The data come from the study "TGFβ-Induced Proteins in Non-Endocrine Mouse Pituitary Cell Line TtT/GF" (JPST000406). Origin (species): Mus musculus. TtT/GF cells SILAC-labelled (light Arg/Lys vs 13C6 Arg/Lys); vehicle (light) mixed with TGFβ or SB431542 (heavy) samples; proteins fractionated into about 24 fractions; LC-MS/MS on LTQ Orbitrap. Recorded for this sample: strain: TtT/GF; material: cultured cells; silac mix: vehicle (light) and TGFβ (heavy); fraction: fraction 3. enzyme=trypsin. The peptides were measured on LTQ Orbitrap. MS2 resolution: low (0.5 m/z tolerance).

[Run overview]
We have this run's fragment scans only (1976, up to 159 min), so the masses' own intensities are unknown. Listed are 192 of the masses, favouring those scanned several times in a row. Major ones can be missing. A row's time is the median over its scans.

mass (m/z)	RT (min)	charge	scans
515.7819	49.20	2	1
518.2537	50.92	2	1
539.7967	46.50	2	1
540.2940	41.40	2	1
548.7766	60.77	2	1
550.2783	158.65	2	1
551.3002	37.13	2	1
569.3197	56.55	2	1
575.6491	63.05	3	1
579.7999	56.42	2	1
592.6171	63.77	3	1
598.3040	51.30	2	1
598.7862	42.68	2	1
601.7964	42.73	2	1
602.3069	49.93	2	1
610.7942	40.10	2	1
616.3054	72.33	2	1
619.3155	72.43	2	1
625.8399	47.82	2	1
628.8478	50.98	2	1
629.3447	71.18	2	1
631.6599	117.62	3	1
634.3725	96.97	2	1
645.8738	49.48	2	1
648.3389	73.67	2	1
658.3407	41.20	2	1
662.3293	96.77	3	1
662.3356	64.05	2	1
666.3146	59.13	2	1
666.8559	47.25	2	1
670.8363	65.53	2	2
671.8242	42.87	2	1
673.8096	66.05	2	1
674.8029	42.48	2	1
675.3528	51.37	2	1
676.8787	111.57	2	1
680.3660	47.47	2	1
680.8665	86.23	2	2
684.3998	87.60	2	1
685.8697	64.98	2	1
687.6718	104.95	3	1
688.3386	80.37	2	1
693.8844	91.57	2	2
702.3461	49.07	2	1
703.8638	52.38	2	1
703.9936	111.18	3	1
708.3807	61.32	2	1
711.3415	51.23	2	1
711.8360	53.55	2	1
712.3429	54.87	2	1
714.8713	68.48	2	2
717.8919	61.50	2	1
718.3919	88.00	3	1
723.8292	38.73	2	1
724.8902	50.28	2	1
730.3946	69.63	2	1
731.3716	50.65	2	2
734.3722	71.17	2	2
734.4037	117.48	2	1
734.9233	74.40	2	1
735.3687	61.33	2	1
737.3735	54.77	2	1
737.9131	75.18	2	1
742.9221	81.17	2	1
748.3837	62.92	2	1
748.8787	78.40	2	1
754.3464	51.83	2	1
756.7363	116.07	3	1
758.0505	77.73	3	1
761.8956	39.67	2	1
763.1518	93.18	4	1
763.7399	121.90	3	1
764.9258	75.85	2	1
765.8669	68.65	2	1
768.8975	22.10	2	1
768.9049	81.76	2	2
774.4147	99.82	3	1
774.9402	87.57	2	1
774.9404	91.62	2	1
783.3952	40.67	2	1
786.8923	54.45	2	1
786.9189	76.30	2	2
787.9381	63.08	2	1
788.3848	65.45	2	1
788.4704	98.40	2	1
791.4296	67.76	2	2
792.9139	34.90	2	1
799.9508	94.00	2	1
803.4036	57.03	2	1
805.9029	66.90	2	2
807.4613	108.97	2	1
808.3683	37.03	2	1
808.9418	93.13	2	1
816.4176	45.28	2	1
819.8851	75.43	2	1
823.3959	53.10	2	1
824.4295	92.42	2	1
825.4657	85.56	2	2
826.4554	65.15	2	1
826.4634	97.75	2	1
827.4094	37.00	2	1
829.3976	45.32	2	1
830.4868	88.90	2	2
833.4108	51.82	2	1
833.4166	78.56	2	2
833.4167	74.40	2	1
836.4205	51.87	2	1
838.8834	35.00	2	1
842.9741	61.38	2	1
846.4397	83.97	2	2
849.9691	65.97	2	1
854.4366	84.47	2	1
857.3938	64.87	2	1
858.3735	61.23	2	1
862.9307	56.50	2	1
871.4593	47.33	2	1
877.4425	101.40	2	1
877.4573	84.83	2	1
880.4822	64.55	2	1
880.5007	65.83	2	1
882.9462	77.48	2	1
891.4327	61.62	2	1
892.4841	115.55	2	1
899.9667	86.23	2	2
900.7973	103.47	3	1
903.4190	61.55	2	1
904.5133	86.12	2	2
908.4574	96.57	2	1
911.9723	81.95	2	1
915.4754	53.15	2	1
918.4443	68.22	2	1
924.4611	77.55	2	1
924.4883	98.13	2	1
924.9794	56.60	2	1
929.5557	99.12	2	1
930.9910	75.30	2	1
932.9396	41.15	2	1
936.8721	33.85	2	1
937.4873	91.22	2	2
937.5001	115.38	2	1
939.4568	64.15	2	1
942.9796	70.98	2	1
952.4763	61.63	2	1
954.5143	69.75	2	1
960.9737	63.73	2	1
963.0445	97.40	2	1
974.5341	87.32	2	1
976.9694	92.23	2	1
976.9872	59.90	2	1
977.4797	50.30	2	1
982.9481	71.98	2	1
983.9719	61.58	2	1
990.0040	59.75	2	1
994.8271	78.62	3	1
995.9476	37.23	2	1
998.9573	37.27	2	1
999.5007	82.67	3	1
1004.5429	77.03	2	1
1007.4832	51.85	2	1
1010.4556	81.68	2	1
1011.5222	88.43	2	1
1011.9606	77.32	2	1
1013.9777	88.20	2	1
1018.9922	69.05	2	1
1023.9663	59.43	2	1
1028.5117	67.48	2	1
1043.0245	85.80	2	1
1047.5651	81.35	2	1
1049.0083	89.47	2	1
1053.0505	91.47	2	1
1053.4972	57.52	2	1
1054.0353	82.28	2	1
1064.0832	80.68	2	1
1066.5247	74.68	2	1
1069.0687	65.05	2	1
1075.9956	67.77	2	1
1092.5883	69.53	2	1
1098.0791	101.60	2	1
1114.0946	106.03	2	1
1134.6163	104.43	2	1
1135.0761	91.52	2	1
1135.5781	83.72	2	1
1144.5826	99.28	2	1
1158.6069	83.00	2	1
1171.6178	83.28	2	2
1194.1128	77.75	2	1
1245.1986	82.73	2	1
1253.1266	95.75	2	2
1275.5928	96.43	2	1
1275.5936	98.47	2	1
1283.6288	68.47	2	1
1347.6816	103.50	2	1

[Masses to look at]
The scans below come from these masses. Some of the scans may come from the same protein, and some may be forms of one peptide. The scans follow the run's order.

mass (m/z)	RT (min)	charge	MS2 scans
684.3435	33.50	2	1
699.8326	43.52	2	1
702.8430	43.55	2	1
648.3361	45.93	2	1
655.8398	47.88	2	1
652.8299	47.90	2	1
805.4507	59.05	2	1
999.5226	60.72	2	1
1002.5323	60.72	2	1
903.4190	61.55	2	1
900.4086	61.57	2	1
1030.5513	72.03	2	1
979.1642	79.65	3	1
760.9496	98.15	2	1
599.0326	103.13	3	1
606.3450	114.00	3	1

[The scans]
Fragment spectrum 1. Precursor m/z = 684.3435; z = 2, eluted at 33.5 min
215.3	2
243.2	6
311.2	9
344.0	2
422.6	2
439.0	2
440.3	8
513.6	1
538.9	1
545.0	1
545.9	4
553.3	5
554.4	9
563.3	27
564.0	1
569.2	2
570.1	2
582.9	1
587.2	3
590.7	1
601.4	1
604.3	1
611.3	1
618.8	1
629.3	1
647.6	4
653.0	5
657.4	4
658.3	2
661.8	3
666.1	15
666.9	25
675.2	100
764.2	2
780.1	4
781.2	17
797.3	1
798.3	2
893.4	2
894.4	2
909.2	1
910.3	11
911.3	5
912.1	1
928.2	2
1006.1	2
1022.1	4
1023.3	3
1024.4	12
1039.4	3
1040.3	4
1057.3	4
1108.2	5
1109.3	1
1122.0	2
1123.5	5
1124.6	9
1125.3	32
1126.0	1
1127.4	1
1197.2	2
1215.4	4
Identified fragments:
mz,ion
311.2,y3
553.3,y5
666.9,y6
781.2,y7
910.3,y8
1024.4,y9
1125.3,y10
563.3,y10^2
243.2,b2
587.2,b5
928.2,b8
1057.3,b9
1215.4,b11
1108.2,y10-NH3
554.4,y10-H2O^2
569.2,b5-H2O
798.3,b7-NH3
1039.4,b9-H2O
1040.3,b9-NH3
675.2,p-H2O^2
1109.3,y10-NH3 M+1
Rank 1: IETNENNLESAK[Label:13C(6)], very high
Protein: Cytoskeleton-associated protein 4 (Ckap4, Q8BMK4)

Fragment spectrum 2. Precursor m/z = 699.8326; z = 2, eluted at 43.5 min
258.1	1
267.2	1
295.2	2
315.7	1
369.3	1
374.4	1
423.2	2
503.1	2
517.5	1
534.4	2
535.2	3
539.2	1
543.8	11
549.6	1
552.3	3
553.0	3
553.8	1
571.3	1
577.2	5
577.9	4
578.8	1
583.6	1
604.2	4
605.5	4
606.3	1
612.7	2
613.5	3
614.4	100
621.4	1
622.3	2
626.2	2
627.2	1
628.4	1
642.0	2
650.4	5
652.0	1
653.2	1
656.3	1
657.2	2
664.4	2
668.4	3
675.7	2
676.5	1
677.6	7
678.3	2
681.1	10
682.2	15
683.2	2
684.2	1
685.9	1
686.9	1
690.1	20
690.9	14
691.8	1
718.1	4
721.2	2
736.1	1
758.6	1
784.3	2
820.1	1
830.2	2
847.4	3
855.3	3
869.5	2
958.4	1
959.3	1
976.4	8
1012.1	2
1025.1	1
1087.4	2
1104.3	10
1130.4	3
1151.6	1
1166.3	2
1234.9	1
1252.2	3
Identified fragments:
mz,ion
604.2,y5
718.1,y6
847.4,y7
976.4,y8
1104.3,y9
552.3,b4
681.1,b5
1252.2,b10
1087.4,y9-NH3
543.8,y9-H2O^2
535.2,b4-NH3
Rank 1: FFQEENTENLK, very high
Protein: 26S proteasome non-ATPase regulatory subunit 12 (Psmd12, Q9D8W5)

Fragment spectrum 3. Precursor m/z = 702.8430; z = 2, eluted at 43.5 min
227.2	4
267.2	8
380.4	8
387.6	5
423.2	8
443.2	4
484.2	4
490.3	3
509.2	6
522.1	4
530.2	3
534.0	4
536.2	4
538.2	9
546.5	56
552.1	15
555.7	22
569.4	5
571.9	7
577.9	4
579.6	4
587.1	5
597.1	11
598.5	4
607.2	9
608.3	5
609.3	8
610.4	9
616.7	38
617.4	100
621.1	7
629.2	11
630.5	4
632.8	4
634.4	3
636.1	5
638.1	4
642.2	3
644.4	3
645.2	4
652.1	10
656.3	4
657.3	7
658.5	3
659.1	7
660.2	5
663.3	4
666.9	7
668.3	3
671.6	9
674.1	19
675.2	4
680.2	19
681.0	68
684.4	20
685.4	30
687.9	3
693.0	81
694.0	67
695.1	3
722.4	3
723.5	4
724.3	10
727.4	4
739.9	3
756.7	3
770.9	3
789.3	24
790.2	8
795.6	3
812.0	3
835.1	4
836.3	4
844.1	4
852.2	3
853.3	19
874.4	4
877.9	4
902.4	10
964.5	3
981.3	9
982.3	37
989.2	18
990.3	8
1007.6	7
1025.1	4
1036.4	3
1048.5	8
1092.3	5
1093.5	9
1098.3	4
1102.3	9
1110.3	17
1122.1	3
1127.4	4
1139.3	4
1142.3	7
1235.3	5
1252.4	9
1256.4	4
Against scan 2, the neutral mass is about 6.02 Da heavier. Shared peaks include scan 2's b4, b5 and b10. Shifted by that mass: that scan's y5 to 610.4, y6 to 724.3, y7 to 853.3, y8 to 982.3, y9 to 1110.3.
Identified fragments:
mz,ion
509.2,y4
610.4,y5
724.3,y6
853.3,y7
982.3,y8
1110.3,y9
555.7,y9^2
629.2,y10^2
423.2,b3
552.1,b4
681.0,b5
1139.3,b9
1252.4,b10
836.3,y7-NH3
1092.3,y9-H2O
1093.5,y9-NH3
534.0,b4-H2O
Rank 1: FFQEENTENLK[Label:13C(6)], very high
Protein: 26S proteasome non-ATPase regulatory subunit 12 (Psmd12, Q9D8W5)

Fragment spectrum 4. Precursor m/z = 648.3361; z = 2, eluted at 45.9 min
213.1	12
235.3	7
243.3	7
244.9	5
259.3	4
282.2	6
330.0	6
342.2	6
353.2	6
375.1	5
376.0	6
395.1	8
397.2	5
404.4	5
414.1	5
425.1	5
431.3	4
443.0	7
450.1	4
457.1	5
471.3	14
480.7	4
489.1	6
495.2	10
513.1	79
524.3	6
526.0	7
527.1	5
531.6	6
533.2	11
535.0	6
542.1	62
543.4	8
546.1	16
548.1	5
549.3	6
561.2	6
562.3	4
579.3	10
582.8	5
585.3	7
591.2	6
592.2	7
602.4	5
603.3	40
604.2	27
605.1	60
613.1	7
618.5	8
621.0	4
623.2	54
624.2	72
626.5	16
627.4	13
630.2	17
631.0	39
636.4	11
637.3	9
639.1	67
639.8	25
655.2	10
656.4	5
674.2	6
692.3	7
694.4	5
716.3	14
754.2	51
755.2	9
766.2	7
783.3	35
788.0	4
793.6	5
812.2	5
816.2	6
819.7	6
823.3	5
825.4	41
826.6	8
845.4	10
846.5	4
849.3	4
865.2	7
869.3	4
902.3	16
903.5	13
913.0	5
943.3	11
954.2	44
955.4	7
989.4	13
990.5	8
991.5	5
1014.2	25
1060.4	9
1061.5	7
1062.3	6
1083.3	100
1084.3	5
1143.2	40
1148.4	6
Identified fragments:
mz,ion
282.2,y2
353.2,y3
513.1,y4
754.2,y6
825.4,y7
954.2,y8
1083.3,y9
213.1,b2
342.2,b3
471.3,b4
542.1,b5
655.2,b6
783.3,b7
943.3,b8
1014.2,b9
1143.2,b10
495.2,y4-H2O
533.2,y9-H2O^2
766.2,b7-NH3
639.1,p-H2O^2
656.4,b6 M+1
755.2,y6 M+1
1084.3,y9 M+1
Rank 1: LVEEAIQC[Carbamidomethyl]AEK[Label:13C(6)], very high
Protein: Enoyl-CoA hydratase, mitochondrial (Echs1, Q8BH95)

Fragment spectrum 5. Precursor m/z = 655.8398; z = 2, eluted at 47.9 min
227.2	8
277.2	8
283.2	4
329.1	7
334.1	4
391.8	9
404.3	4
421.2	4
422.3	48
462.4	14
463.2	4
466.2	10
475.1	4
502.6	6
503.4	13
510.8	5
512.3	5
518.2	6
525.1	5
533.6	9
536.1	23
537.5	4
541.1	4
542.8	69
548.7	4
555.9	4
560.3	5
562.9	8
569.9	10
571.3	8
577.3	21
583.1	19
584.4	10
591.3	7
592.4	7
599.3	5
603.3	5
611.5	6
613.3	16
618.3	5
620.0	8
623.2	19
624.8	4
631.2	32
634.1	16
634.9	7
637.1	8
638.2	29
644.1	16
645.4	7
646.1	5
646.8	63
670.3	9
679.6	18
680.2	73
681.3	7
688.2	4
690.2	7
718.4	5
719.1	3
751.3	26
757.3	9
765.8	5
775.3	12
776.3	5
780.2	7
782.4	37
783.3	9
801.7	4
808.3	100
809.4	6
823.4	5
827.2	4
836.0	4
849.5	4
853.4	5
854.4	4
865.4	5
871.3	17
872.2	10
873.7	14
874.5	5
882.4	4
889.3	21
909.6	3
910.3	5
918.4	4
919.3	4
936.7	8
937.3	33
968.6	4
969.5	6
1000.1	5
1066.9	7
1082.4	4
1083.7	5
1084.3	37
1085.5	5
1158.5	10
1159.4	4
Identified fragments:
mz,ion
422.3,y4
536.1,y5
623.2,y6
680.2,y7
751.3,y8
808.3,y9
937.3,y10
1084.3,y11
542.8,y11^2
227.2,b2
560.3,b5
631.2,b6
688.2,b7
775.3,b8
889.3,b9
1158.5,b12
518.2,y5-H2O
919.3,y10-H2O
613.3,b6-H2O
670.3,b7-H2O
757.3,b8-H2O
871.3,b9-H2O
969.5,b10-NH3
603.3,a6
646.8,p-H2O^2
681.3,y7 M+1
776.3,b8 M+1
809.4,y9 M+1
872.2,b9-H2O M+1
1085.5,y11 M+1
1159.4,b12 M+1
Rank 1: LLFEGAGSNPGDK[Label:13C(6)], very high
Protein: V-type proton ATPase subunit d 1 (Atp6v0d1, P51863)

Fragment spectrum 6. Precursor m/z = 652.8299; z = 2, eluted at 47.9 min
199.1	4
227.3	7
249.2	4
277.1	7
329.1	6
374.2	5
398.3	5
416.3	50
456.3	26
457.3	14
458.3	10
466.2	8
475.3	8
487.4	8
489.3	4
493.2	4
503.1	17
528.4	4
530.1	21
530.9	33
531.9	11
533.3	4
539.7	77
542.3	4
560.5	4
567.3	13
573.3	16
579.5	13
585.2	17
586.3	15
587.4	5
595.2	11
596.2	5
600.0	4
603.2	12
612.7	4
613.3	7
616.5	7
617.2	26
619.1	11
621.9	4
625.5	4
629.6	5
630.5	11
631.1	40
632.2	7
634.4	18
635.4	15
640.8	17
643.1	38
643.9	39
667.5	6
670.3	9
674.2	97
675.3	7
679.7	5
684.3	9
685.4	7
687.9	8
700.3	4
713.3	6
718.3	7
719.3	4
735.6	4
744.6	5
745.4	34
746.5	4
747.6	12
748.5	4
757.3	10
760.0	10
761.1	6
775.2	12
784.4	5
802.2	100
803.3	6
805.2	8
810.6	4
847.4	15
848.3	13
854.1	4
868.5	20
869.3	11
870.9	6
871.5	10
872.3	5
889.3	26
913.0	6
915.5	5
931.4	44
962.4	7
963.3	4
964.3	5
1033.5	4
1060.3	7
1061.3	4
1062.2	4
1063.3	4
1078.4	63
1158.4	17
Compared with scan 5, this peptide measures about 6.02 Da lighter. Recurring here: scan 5's b6, b8, b9 and b12. Moved by the same mass: that scan's y4 to 416.3, y5 to 530.1, y6 to 617.2, y7 to 674.2, y8 to 745.4.
Identified fragments:
mz,ion
416.3,y4
530.1,y5
617.2,y6
674.2,y7
745.4,y8
802.2,y9
931.4,y10
466.2,y10^2
1078.4,y11
539.7,y11^2
374.2,b3
503.1,b4
631.1,b6
775.2,b8
889.3,b9
1158.4,b12
1060.3,y11-H2O
542.3,b5-H2O
613.3,b6-H2O
670.3,b7-H2O
757.3,b8-H2O
199.1,a2
475.3,a4
643.9,p-H2O^2
632.2,b6 M+1
675.3,y7 M+1
746.5,y8 M+1
803.3,y9 M+1
Rank 1: LLFEGAGSNPGDK, very high
Protein: V-type proton ATPase subunit d 1 (Atp6v0d1, P51863)

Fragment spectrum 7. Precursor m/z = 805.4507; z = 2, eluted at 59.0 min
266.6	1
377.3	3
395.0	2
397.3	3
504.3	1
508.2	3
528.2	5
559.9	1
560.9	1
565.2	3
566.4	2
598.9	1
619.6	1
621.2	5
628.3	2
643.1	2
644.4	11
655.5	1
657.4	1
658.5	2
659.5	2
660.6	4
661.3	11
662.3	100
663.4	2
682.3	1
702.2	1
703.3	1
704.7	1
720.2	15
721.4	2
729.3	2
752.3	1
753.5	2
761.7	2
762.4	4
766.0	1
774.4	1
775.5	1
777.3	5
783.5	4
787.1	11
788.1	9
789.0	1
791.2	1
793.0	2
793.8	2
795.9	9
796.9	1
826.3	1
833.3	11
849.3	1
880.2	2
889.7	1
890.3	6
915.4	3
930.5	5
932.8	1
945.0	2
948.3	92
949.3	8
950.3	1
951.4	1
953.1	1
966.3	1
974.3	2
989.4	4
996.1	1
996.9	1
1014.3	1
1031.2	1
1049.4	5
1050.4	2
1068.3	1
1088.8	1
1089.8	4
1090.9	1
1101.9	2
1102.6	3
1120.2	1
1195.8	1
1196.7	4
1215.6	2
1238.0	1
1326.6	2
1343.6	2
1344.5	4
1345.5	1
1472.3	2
Identified fragments:
mz,ion
565.2,y5
662.3,y6
777.3,y7
890.3,y8
989.4,y9
1102.6,y10
1215.6,y11
1343.6,y12
508.2,b4
621.2,b5
720.2,b6
833.3,b7
948.3,b8
1344.5,b12
644.4,y6-H2O
930.5,b8-H2O
663.4,y6 M+1
949.3,b8 M+1
1345.5,b12 M+1
Rank 1: HEQILVLDPPSDLK[Label:13C(6)], very high
Protein: Vesicle-associated membrane protein-associated protein A (Vapa, Q9WV55)

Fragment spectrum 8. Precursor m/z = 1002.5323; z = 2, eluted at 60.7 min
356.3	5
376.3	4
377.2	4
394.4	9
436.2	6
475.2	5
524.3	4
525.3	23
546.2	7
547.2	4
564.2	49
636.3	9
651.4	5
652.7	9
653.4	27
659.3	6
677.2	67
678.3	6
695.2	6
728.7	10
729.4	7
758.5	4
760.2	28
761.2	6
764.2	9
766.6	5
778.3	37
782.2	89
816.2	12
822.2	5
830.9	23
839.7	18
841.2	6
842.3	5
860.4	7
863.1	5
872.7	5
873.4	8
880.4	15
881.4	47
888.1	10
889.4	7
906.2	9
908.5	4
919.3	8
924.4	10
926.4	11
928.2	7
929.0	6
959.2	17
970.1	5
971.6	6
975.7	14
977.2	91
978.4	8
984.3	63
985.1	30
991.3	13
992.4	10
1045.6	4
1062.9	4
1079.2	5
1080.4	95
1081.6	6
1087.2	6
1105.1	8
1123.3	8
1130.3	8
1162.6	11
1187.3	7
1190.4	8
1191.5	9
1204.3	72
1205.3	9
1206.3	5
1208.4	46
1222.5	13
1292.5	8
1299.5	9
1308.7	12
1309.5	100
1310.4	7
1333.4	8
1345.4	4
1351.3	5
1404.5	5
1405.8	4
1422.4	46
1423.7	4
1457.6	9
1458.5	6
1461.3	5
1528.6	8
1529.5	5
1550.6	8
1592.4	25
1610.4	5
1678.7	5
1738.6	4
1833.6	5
Identified fragments:
mz,ion
394.4,y3
525.3,y4
653.4,y5
782.2,y6
881.4,y7
1080.4,y9
1208.4,y10
1309.5,y11
1422.4,y12
1550.6,y13
1678.7,y14
839.7,y14^2
889.4,y15^2
695.2,b6
924.4,b8
1123.3,b10
1222.5,b11
1351.3,b12
1738.6,b15
636.3,y5-NH3
764.2,y6-H2O
1190.4,y10-H2O
1191.5,y10-NH3
1292.5,y11-NH3
1404.5,y12-H2O
830.9,y14-H2O^2
880.4,y15-H2O^2
436.2,b4-H2O
564.2,b5-H2O
677.2,b6-H2O
778.3,b7-H2O
906.2,b8-H2O
1204.3,b11-H2O
1333.4,b12-H2O
1592.4,b14-H2O
1081.6,y9 M+1
1205.3,b11-H2O M+1
1310.4,y11 M+1
Rank 1: EPVQQLTQAQVEQMQLK[Label:13C(6)], very high
Protein: Spermidine synthase (Srm, Q64674)

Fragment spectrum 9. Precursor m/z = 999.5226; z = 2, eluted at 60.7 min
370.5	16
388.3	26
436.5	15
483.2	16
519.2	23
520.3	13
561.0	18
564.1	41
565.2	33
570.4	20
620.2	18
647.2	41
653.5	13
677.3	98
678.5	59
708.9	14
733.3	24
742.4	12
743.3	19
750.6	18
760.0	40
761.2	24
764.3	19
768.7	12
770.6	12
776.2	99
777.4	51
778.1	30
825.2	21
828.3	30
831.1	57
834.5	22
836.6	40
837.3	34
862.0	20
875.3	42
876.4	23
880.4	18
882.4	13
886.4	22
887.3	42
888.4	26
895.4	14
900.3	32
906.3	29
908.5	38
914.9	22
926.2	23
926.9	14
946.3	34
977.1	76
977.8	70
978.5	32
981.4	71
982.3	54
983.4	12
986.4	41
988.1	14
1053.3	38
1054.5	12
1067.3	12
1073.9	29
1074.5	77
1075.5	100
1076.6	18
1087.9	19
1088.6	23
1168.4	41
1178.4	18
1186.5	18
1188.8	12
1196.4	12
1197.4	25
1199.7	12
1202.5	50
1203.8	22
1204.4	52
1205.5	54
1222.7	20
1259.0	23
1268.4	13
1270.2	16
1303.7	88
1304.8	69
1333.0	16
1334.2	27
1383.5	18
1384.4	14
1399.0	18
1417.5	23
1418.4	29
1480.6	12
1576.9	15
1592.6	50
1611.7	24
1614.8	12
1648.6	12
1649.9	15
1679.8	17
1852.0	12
Relative to scan 8, the neutral mass is about 6.02 Da lighter. Shared peaks include that scan's b11. Moved by the same mass: that scan's y3 to 388.3, y4 to 519.2, y5 to 647.2, y6 to 776.2, y7 to 875.3.
Identified fragments:
mz,ion
388.3,y3
519.2,y4
647.2,y5
776.2,y6
875.3,y7
1074.5,y9
1202.5,y10
1303.7,y11
708.9,y12^2
837.3,y14^2
886.4,y15^2
1222.7,b11
564.1,b5-H2O
677.3,b6-H2O
906.3,b8-H2O
1204.4,b11-H2O
1592.6,b14-H2O
1852.0,b16 or y16-NH3
777.4,y6 M+1
876.4,y7 M+1
1304.8,y11 M+1
Rank 1: EPVQQLTQAQVEQMQLK, very high
Protein: Spermidine synthase (Srm, Q64674)

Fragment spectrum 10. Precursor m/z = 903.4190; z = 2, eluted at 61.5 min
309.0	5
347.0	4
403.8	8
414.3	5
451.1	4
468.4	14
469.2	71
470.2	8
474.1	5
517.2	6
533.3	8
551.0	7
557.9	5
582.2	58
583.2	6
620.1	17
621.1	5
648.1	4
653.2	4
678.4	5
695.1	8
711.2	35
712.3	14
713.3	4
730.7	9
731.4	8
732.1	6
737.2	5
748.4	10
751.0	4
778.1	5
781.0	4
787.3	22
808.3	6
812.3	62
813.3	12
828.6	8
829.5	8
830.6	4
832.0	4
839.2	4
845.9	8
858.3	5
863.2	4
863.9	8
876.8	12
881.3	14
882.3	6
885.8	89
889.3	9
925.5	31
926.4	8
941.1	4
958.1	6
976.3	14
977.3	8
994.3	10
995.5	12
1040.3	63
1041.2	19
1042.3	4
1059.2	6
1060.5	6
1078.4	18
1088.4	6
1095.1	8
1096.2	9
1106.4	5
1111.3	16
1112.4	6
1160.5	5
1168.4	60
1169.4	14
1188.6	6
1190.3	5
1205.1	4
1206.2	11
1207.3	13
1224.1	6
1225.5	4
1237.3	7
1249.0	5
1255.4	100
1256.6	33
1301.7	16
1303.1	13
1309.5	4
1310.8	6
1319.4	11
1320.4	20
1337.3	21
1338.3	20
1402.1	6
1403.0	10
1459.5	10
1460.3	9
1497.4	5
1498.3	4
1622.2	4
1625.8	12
Identified fragments:
mz,ion
309.0,y2
469.2,y3
582.2,y4
711.2,y5
812.3,y6
925.5,y7
1040.3,y8
1111.3,y9
1168.4,y10
1255.4,y11
1459.5,y13
730.7,y13^2
787.3,y14^2
347.0,b3
551.0,b5
695.1,b7
881.3,b9
994.3,b10
1337.3,b13
1497.4,b14
1625.8,b15
451.1,y3-H2O
533.3,b5-H2O
620.1,b6-H2O
863.2,b9-H2O
976.3,b10-H2O
1078.4,b11-NH3
1207.3,b12-NH3
1319.4,b13-H2O
1320.4,b13-NH3
1309.5,a13
470.2,y3 M+1
583.2,y4 M+1
712.3,y5 M+1
813.3,y6 M+1
882.3,b9 M+1
926.4,y7 M+1
1041.2,y8 M+1
1112.4,y9 M+1
1169.4,y10 M+1
1256.6,y11 M+1
1338.3,b13 M+1
1498.3,b14 M+1
Rank 1: MTNGFSGADLTEIC[Carbamidomethyl]QR[Label:13C(6)], very high
Protein: Transitional endoplasmic reticulum ATPase (Vcp, Q01853)

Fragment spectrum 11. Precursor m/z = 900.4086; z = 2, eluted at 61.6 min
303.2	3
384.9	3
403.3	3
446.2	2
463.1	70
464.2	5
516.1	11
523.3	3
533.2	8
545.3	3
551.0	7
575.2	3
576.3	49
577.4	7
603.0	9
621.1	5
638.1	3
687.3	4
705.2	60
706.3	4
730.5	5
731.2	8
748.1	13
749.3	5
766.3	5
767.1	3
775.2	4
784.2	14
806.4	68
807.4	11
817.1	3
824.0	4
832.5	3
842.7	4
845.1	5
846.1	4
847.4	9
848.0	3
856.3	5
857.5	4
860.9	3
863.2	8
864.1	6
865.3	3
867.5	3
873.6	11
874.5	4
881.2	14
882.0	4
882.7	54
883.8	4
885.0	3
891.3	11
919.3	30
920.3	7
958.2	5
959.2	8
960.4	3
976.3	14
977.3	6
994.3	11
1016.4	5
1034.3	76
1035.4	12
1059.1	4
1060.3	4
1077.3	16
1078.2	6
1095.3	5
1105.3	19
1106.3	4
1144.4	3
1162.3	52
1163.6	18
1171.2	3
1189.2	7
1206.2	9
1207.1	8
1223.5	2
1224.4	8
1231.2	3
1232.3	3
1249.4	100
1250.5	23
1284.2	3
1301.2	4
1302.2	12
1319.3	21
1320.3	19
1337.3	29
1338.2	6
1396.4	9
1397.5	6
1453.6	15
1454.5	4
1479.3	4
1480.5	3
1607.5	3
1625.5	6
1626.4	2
Against scan 10, the neutral mass is about 6.02 Da lighter. Shared peaks include that scan's b5, b9, b10, b13 and b15. Shifted by that mass: that scan's y3 to 463.1, y4 to 576.3, y5 to 705.2, y6 to 806.4, y7 to 919.3.
Identified fragments:
mz,ion
463.1,y3
576.3,y4
705.2,y5
806.4,y6
919.3,y7
1034.3,y8
1105.3,y9
1162.3,y10
1249.4,y11
1396.4,y12
1453.6,y13
784.2,y14^2
551.0,b5
638.1,b6
766.3,b8
881.2,b9
994.3,b10
1095.3,b11
1224.4,b12
1337.3,b13
1625.5,b15
1016.4,y8-H2O
1144.4,y10-H2O
621.1,b6-NH3
748.1,b8-H2O
863.2,b9-H2O
976.3,b10-H2O
1077.3,b11-H2O
1206.2,b12-H2O
1319.3,b13-H2O
1607.5,b15-H2O
891.3,p-H2O^2
464.2,y3 M+1
577.4,y4 M+1
706.3,y5 M+1
767.1,b8 M+1
807.4,y6 M+1
882.0,b9 M+1
920.3,y7 M+1
1035.4,y8 M+1
1106.3,y9 M+1
1207.1,b12-H2O M+1
1250.5,y11 M+1
1320.3,b13-H2O M+1
1338.2,b13 M+1
1397.5,y12 M+1
1454.5,y13 M+1
1626.4,b15 M+1
Rank 1: MTNGFSGADLTEIC[Carbamidomethyl]QR, very high
Protein: Transitional endoplasmic reticulum ATPase (Vcp, Q01853)

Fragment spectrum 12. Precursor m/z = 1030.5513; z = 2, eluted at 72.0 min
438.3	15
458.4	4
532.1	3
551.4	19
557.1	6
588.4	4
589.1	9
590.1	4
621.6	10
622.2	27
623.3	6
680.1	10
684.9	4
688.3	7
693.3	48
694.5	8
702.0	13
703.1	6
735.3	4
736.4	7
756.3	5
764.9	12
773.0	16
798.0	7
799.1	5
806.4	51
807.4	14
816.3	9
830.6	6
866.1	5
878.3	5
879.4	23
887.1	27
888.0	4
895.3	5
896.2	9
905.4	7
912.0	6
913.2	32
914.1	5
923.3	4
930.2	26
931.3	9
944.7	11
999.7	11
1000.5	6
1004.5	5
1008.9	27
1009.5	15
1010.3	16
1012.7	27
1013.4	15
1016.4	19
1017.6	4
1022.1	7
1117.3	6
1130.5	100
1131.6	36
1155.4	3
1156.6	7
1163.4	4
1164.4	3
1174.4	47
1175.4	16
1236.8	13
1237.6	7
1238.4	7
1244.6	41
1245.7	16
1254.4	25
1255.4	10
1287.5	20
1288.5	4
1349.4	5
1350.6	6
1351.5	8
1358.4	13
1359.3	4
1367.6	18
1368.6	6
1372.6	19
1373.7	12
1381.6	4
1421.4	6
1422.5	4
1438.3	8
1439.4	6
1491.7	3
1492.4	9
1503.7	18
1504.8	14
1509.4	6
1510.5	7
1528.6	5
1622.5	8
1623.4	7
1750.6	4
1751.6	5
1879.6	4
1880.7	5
Identified fragments:
mz,ion
438.3,y3
551.4,y4
622.2,y5
693.3,y6
806.4,y7
905.4,y8
1130.5,y10
1244.6,y11
1372.6,y12
1503.7,y13
557.1,b5
688.3,b6
816.3,b7
930.2,b8
1155.4,b10
1254.4,b11
1367.6,b12
1016.4,y9-NH3
913.2,b8-NH3
1010.3,b9-NH3
1350.6,b12-NH3
1491.7,b14-H2O
623.3,y5 M+1
694.5,y6 M+1
807.4,y7 M+1
914.1,b8-NH3 M+1
931.3,b8 M+1
1017.6,y9-NH3 M+1
1131.6,y10 M+1
1245.7,y11 M+1
1255.4,b11 M+1
1368.6,b12 M+1
1373.7,y12 M+1
1504.8,y13 M+1
Rank 1: LTDQVMQNPQVLAALQER[Label:13C(6)], very high
Protein: Nucleosome assembly protein 1-like 4 (Nap1l4, Q78ZA7)

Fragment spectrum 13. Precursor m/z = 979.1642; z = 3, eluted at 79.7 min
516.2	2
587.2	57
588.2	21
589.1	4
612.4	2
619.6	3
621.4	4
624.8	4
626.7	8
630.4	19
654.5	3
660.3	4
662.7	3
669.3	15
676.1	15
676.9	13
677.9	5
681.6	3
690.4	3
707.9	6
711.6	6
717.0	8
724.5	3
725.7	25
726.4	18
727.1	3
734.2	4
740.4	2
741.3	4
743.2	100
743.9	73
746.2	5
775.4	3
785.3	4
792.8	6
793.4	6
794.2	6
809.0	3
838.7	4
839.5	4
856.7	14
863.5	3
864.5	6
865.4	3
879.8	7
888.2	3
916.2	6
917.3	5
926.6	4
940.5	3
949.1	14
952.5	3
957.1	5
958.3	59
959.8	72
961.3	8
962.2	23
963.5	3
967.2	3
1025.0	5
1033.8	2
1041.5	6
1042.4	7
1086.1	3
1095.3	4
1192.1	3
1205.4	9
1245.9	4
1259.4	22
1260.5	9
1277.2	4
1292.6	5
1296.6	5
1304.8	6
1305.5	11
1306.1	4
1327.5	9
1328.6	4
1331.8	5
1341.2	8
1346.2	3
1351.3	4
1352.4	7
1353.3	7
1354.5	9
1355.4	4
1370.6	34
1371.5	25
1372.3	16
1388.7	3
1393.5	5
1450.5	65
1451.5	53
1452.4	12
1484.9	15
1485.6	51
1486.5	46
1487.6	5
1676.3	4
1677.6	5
Identified fragments:
mz,ion
516.2,y4
746.2,y6
1259.4,y11
630.4,y11^2
1485.6,y13
743.2,y13^2
1025.0,y18^2
1305.5,y24^2
676.1,b14^2
1450.5,b15
725.7,b15^2
1327.5,b26^2
1370.6,y12-H2O
717.0,b15-H2O^2
1260.5,y11 M+1
1371.5,y12-H2O M+1
1451.5,b15 M+1
1486.5,y13 M+1
Rank 1: AALAGGTTMIIDHVVPEPESSLTEAYEK[Label:13C(6)], high
Protein: Dihydropyrimidinase-related protein 3 (Dpysl3, Q62188)

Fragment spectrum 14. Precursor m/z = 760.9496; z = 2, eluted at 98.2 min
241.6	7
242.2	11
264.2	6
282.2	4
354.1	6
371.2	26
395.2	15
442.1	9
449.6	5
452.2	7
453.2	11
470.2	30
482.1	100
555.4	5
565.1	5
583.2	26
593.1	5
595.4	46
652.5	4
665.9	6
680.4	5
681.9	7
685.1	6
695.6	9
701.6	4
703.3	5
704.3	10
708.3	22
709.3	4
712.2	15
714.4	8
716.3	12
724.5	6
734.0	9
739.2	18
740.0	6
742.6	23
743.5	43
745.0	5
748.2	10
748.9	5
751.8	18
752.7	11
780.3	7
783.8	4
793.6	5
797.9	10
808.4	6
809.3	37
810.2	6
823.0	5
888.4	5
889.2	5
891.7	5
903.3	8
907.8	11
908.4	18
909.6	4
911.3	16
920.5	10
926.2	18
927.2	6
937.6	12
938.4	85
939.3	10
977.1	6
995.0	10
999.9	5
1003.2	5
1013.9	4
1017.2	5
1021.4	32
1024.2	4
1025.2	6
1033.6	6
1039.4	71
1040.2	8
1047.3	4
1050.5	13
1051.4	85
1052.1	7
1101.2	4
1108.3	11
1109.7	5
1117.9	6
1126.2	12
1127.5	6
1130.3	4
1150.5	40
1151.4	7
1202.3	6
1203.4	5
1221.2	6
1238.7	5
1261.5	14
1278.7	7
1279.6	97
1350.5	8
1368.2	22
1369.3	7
Identified fragments:
mz,ion
395.2,y3
482.1,y4
595.4,y5
708.3,y6
809.3,y7
938.4,y8
1051.4,y9
1150.5,y10
1279.6,y11
704.3,y12^2
470.2,b4
583.2,b5
712.2,b6
1039.4,b9
1261.5,y11-H2O
354.1,b3-NH3
453.2,b4-NH3
565.1,b5-H2O
908.4,b8-H2O
1021.4,b9-H2O
1350.5,b12-H2O
442.1,a4
751.8,p-H2O^2
709.3,y6 M+1
810.2,y7 M+1
909.6,b8-H2O M+1
939.3,y8 M+1
1040.2,b9 M+1
1151.4,y10 M+1
Rank 1: LQEVIETLLSLEK[Label:13C(6)], very high
Protein: 26S proteasome non-ATPase regulatory subunit 12 (Psmd12, Q9D8W5)

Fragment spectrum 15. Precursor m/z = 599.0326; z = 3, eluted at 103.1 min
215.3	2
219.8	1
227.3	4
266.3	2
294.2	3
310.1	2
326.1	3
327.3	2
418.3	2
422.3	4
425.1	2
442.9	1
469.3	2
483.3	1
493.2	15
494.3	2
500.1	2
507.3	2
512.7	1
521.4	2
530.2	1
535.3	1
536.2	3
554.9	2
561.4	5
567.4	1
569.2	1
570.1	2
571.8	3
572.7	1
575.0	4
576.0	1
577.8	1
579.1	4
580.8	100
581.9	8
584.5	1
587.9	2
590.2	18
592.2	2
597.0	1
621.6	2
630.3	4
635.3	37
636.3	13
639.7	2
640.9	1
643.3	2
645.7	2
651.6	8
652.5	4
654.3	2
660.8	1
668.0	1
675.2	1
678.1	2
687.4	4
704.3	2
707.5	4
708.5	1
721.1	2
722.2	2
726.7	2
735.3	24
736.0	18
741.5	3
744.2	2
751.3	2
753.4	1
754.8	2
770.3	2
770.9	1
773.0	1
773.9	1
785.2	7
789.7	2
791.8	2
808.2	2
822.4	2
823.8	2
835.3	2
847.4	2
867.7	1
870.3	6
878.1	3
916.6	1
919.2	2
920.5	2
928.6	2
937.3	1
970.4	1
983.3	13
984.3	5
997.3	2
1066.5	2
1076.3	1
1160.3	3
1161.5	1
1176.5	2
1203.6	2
Identified fragments:
mz,ion
294.2,y2
422.3,y3
493.2,y4
592.2,y5
580.8,y10^2
630.3,y11^2
735.3,y13^2
785.2,y14^2
227.3,b2
326.1,b3
536.2,b5
635.3,b6
847.4,b8
1203.6,b11
651.6,b12^2
751.3,b14^2
494.3,y4 M+1
636.3,b6 M+1
Rank 1: LLVPLVPDLQDVAQLR[Label:13C(6)], very high
Protein: Extended synaptotagmin-1 (Esyt1, Q3U7R1)

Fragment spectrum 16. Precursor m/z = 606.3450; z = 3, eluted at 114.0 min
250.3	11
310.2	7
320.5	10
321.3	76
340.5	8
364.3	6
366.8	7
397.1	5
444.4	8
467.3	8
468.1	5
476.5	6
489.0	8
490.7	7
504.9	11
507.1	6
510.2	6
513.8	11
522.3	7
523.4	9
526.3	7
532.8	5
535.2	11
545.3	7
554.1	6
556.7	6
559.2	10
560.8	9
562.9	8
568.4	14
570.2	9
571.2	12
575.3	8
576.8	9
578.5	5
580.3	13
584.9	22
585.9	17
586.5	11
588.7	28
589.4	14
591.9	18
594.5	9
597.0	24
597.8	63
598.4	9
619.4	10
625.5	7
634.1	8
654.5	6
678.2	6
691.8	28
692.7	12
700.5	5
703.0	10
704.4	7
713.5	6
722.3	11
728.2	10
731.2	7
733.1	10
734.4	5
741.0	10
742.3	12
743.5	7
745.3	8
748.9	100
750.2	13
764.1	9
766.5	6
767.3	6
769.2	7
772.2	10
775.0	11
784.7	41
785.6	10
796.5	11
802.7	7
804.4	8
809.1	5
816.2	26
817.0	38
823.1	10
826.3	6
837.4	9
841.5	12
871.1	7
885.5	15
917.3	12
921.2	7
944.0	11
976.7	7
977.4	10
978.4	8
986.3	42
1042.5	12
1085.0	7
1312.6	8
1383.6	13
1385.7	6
Identified fragments:
mz,ion
250.3,y2
321.3,y3
977.4,y9
619.4,y11^2
467.3,b5
580.3,b6
1312.6,b12
1383.6,b13
748.9,b14^2
784.7,b15^2
Rank 1: NAPAIIFIDELDAIAPK[Label:13C(6)], low
Protein: Transitional endoplasmic reticulum ATPase (Vcp, Q01853), if the peptide is right

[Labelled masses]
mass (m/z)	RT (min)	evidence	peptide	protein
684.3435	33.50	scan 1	IETNENNLESAK[Label:13C(6)]	Ckap4
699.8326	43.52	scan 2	FFQEENTENLK	Psmd12
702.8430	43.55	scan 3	FFQEENTENLK[Label:13C(6)]	Psmd12
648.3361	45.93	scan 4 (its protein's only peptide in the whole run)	LVEEAIQC[Carbamidomethyl]AEK[Label:13C(6)]	Echs1 (rests on one peptide)
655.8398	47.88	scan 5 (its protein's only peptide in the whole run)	LLFEGAGSNPGDK[Label:13C(6)]	Atp6v0d1 (rests on one peptide)
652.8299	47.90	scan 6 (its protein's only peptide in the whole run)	LLFEGAGSNPGDK	Atp6v0d1 (rests on one peptide)
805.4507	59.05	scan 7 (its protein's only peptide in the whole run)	HEQILVLDPPSDLK[Label:13C(6)]	Vapa (rests on one peptide)
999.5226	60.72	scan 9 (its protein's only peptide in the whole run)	EPVQQLTQAQVEQMQLK	Srm (rests on one peptide)
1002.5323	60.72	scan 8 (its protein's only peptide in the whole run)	EPVQQLTQAQVEQMQLK[Label:13C(6)]	Srm (rests on one peptide)
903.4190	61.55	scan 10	MTNGFSGADLTEIC[Carbamidomethyl]QR[Label:13C(6)]	Vcp
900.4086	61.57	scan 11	MTNGFSGADLTEIC[Carbamidomethyl]QR	Vcp
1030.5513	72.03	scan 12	LTDQVMQNPQVLAALQER[Label:13C(6)]	Nap1l4
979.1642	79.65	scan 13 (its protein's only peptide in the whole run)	AALAGGTTMIIDHVVPEPESSLTEAYEK[Label:13C(6)]	Dpysl3 (rests on one peptide)
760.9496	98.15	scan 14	LQEVIETLLSLEK[Label:13C(6)]	Psmd12
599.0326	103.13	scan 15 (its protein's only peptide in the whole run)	LLVPLVPDLQDVAQLR[Label:13C(6)]	Esyt1 (rests on one peptide)
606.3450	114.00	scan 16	NAPAIIFIDELDAIAPK[Label:13C(6)] (uncertain)	Vcp, if the peptide is right

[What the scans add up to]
- Scans 2, 3 and 14: 2 peptides of 26S proteasome non-ATPase regulatory subunit 12 (Psmd12, Q9D8W5). These scans cover residues 40-52 and 213-223 of its 456 residues.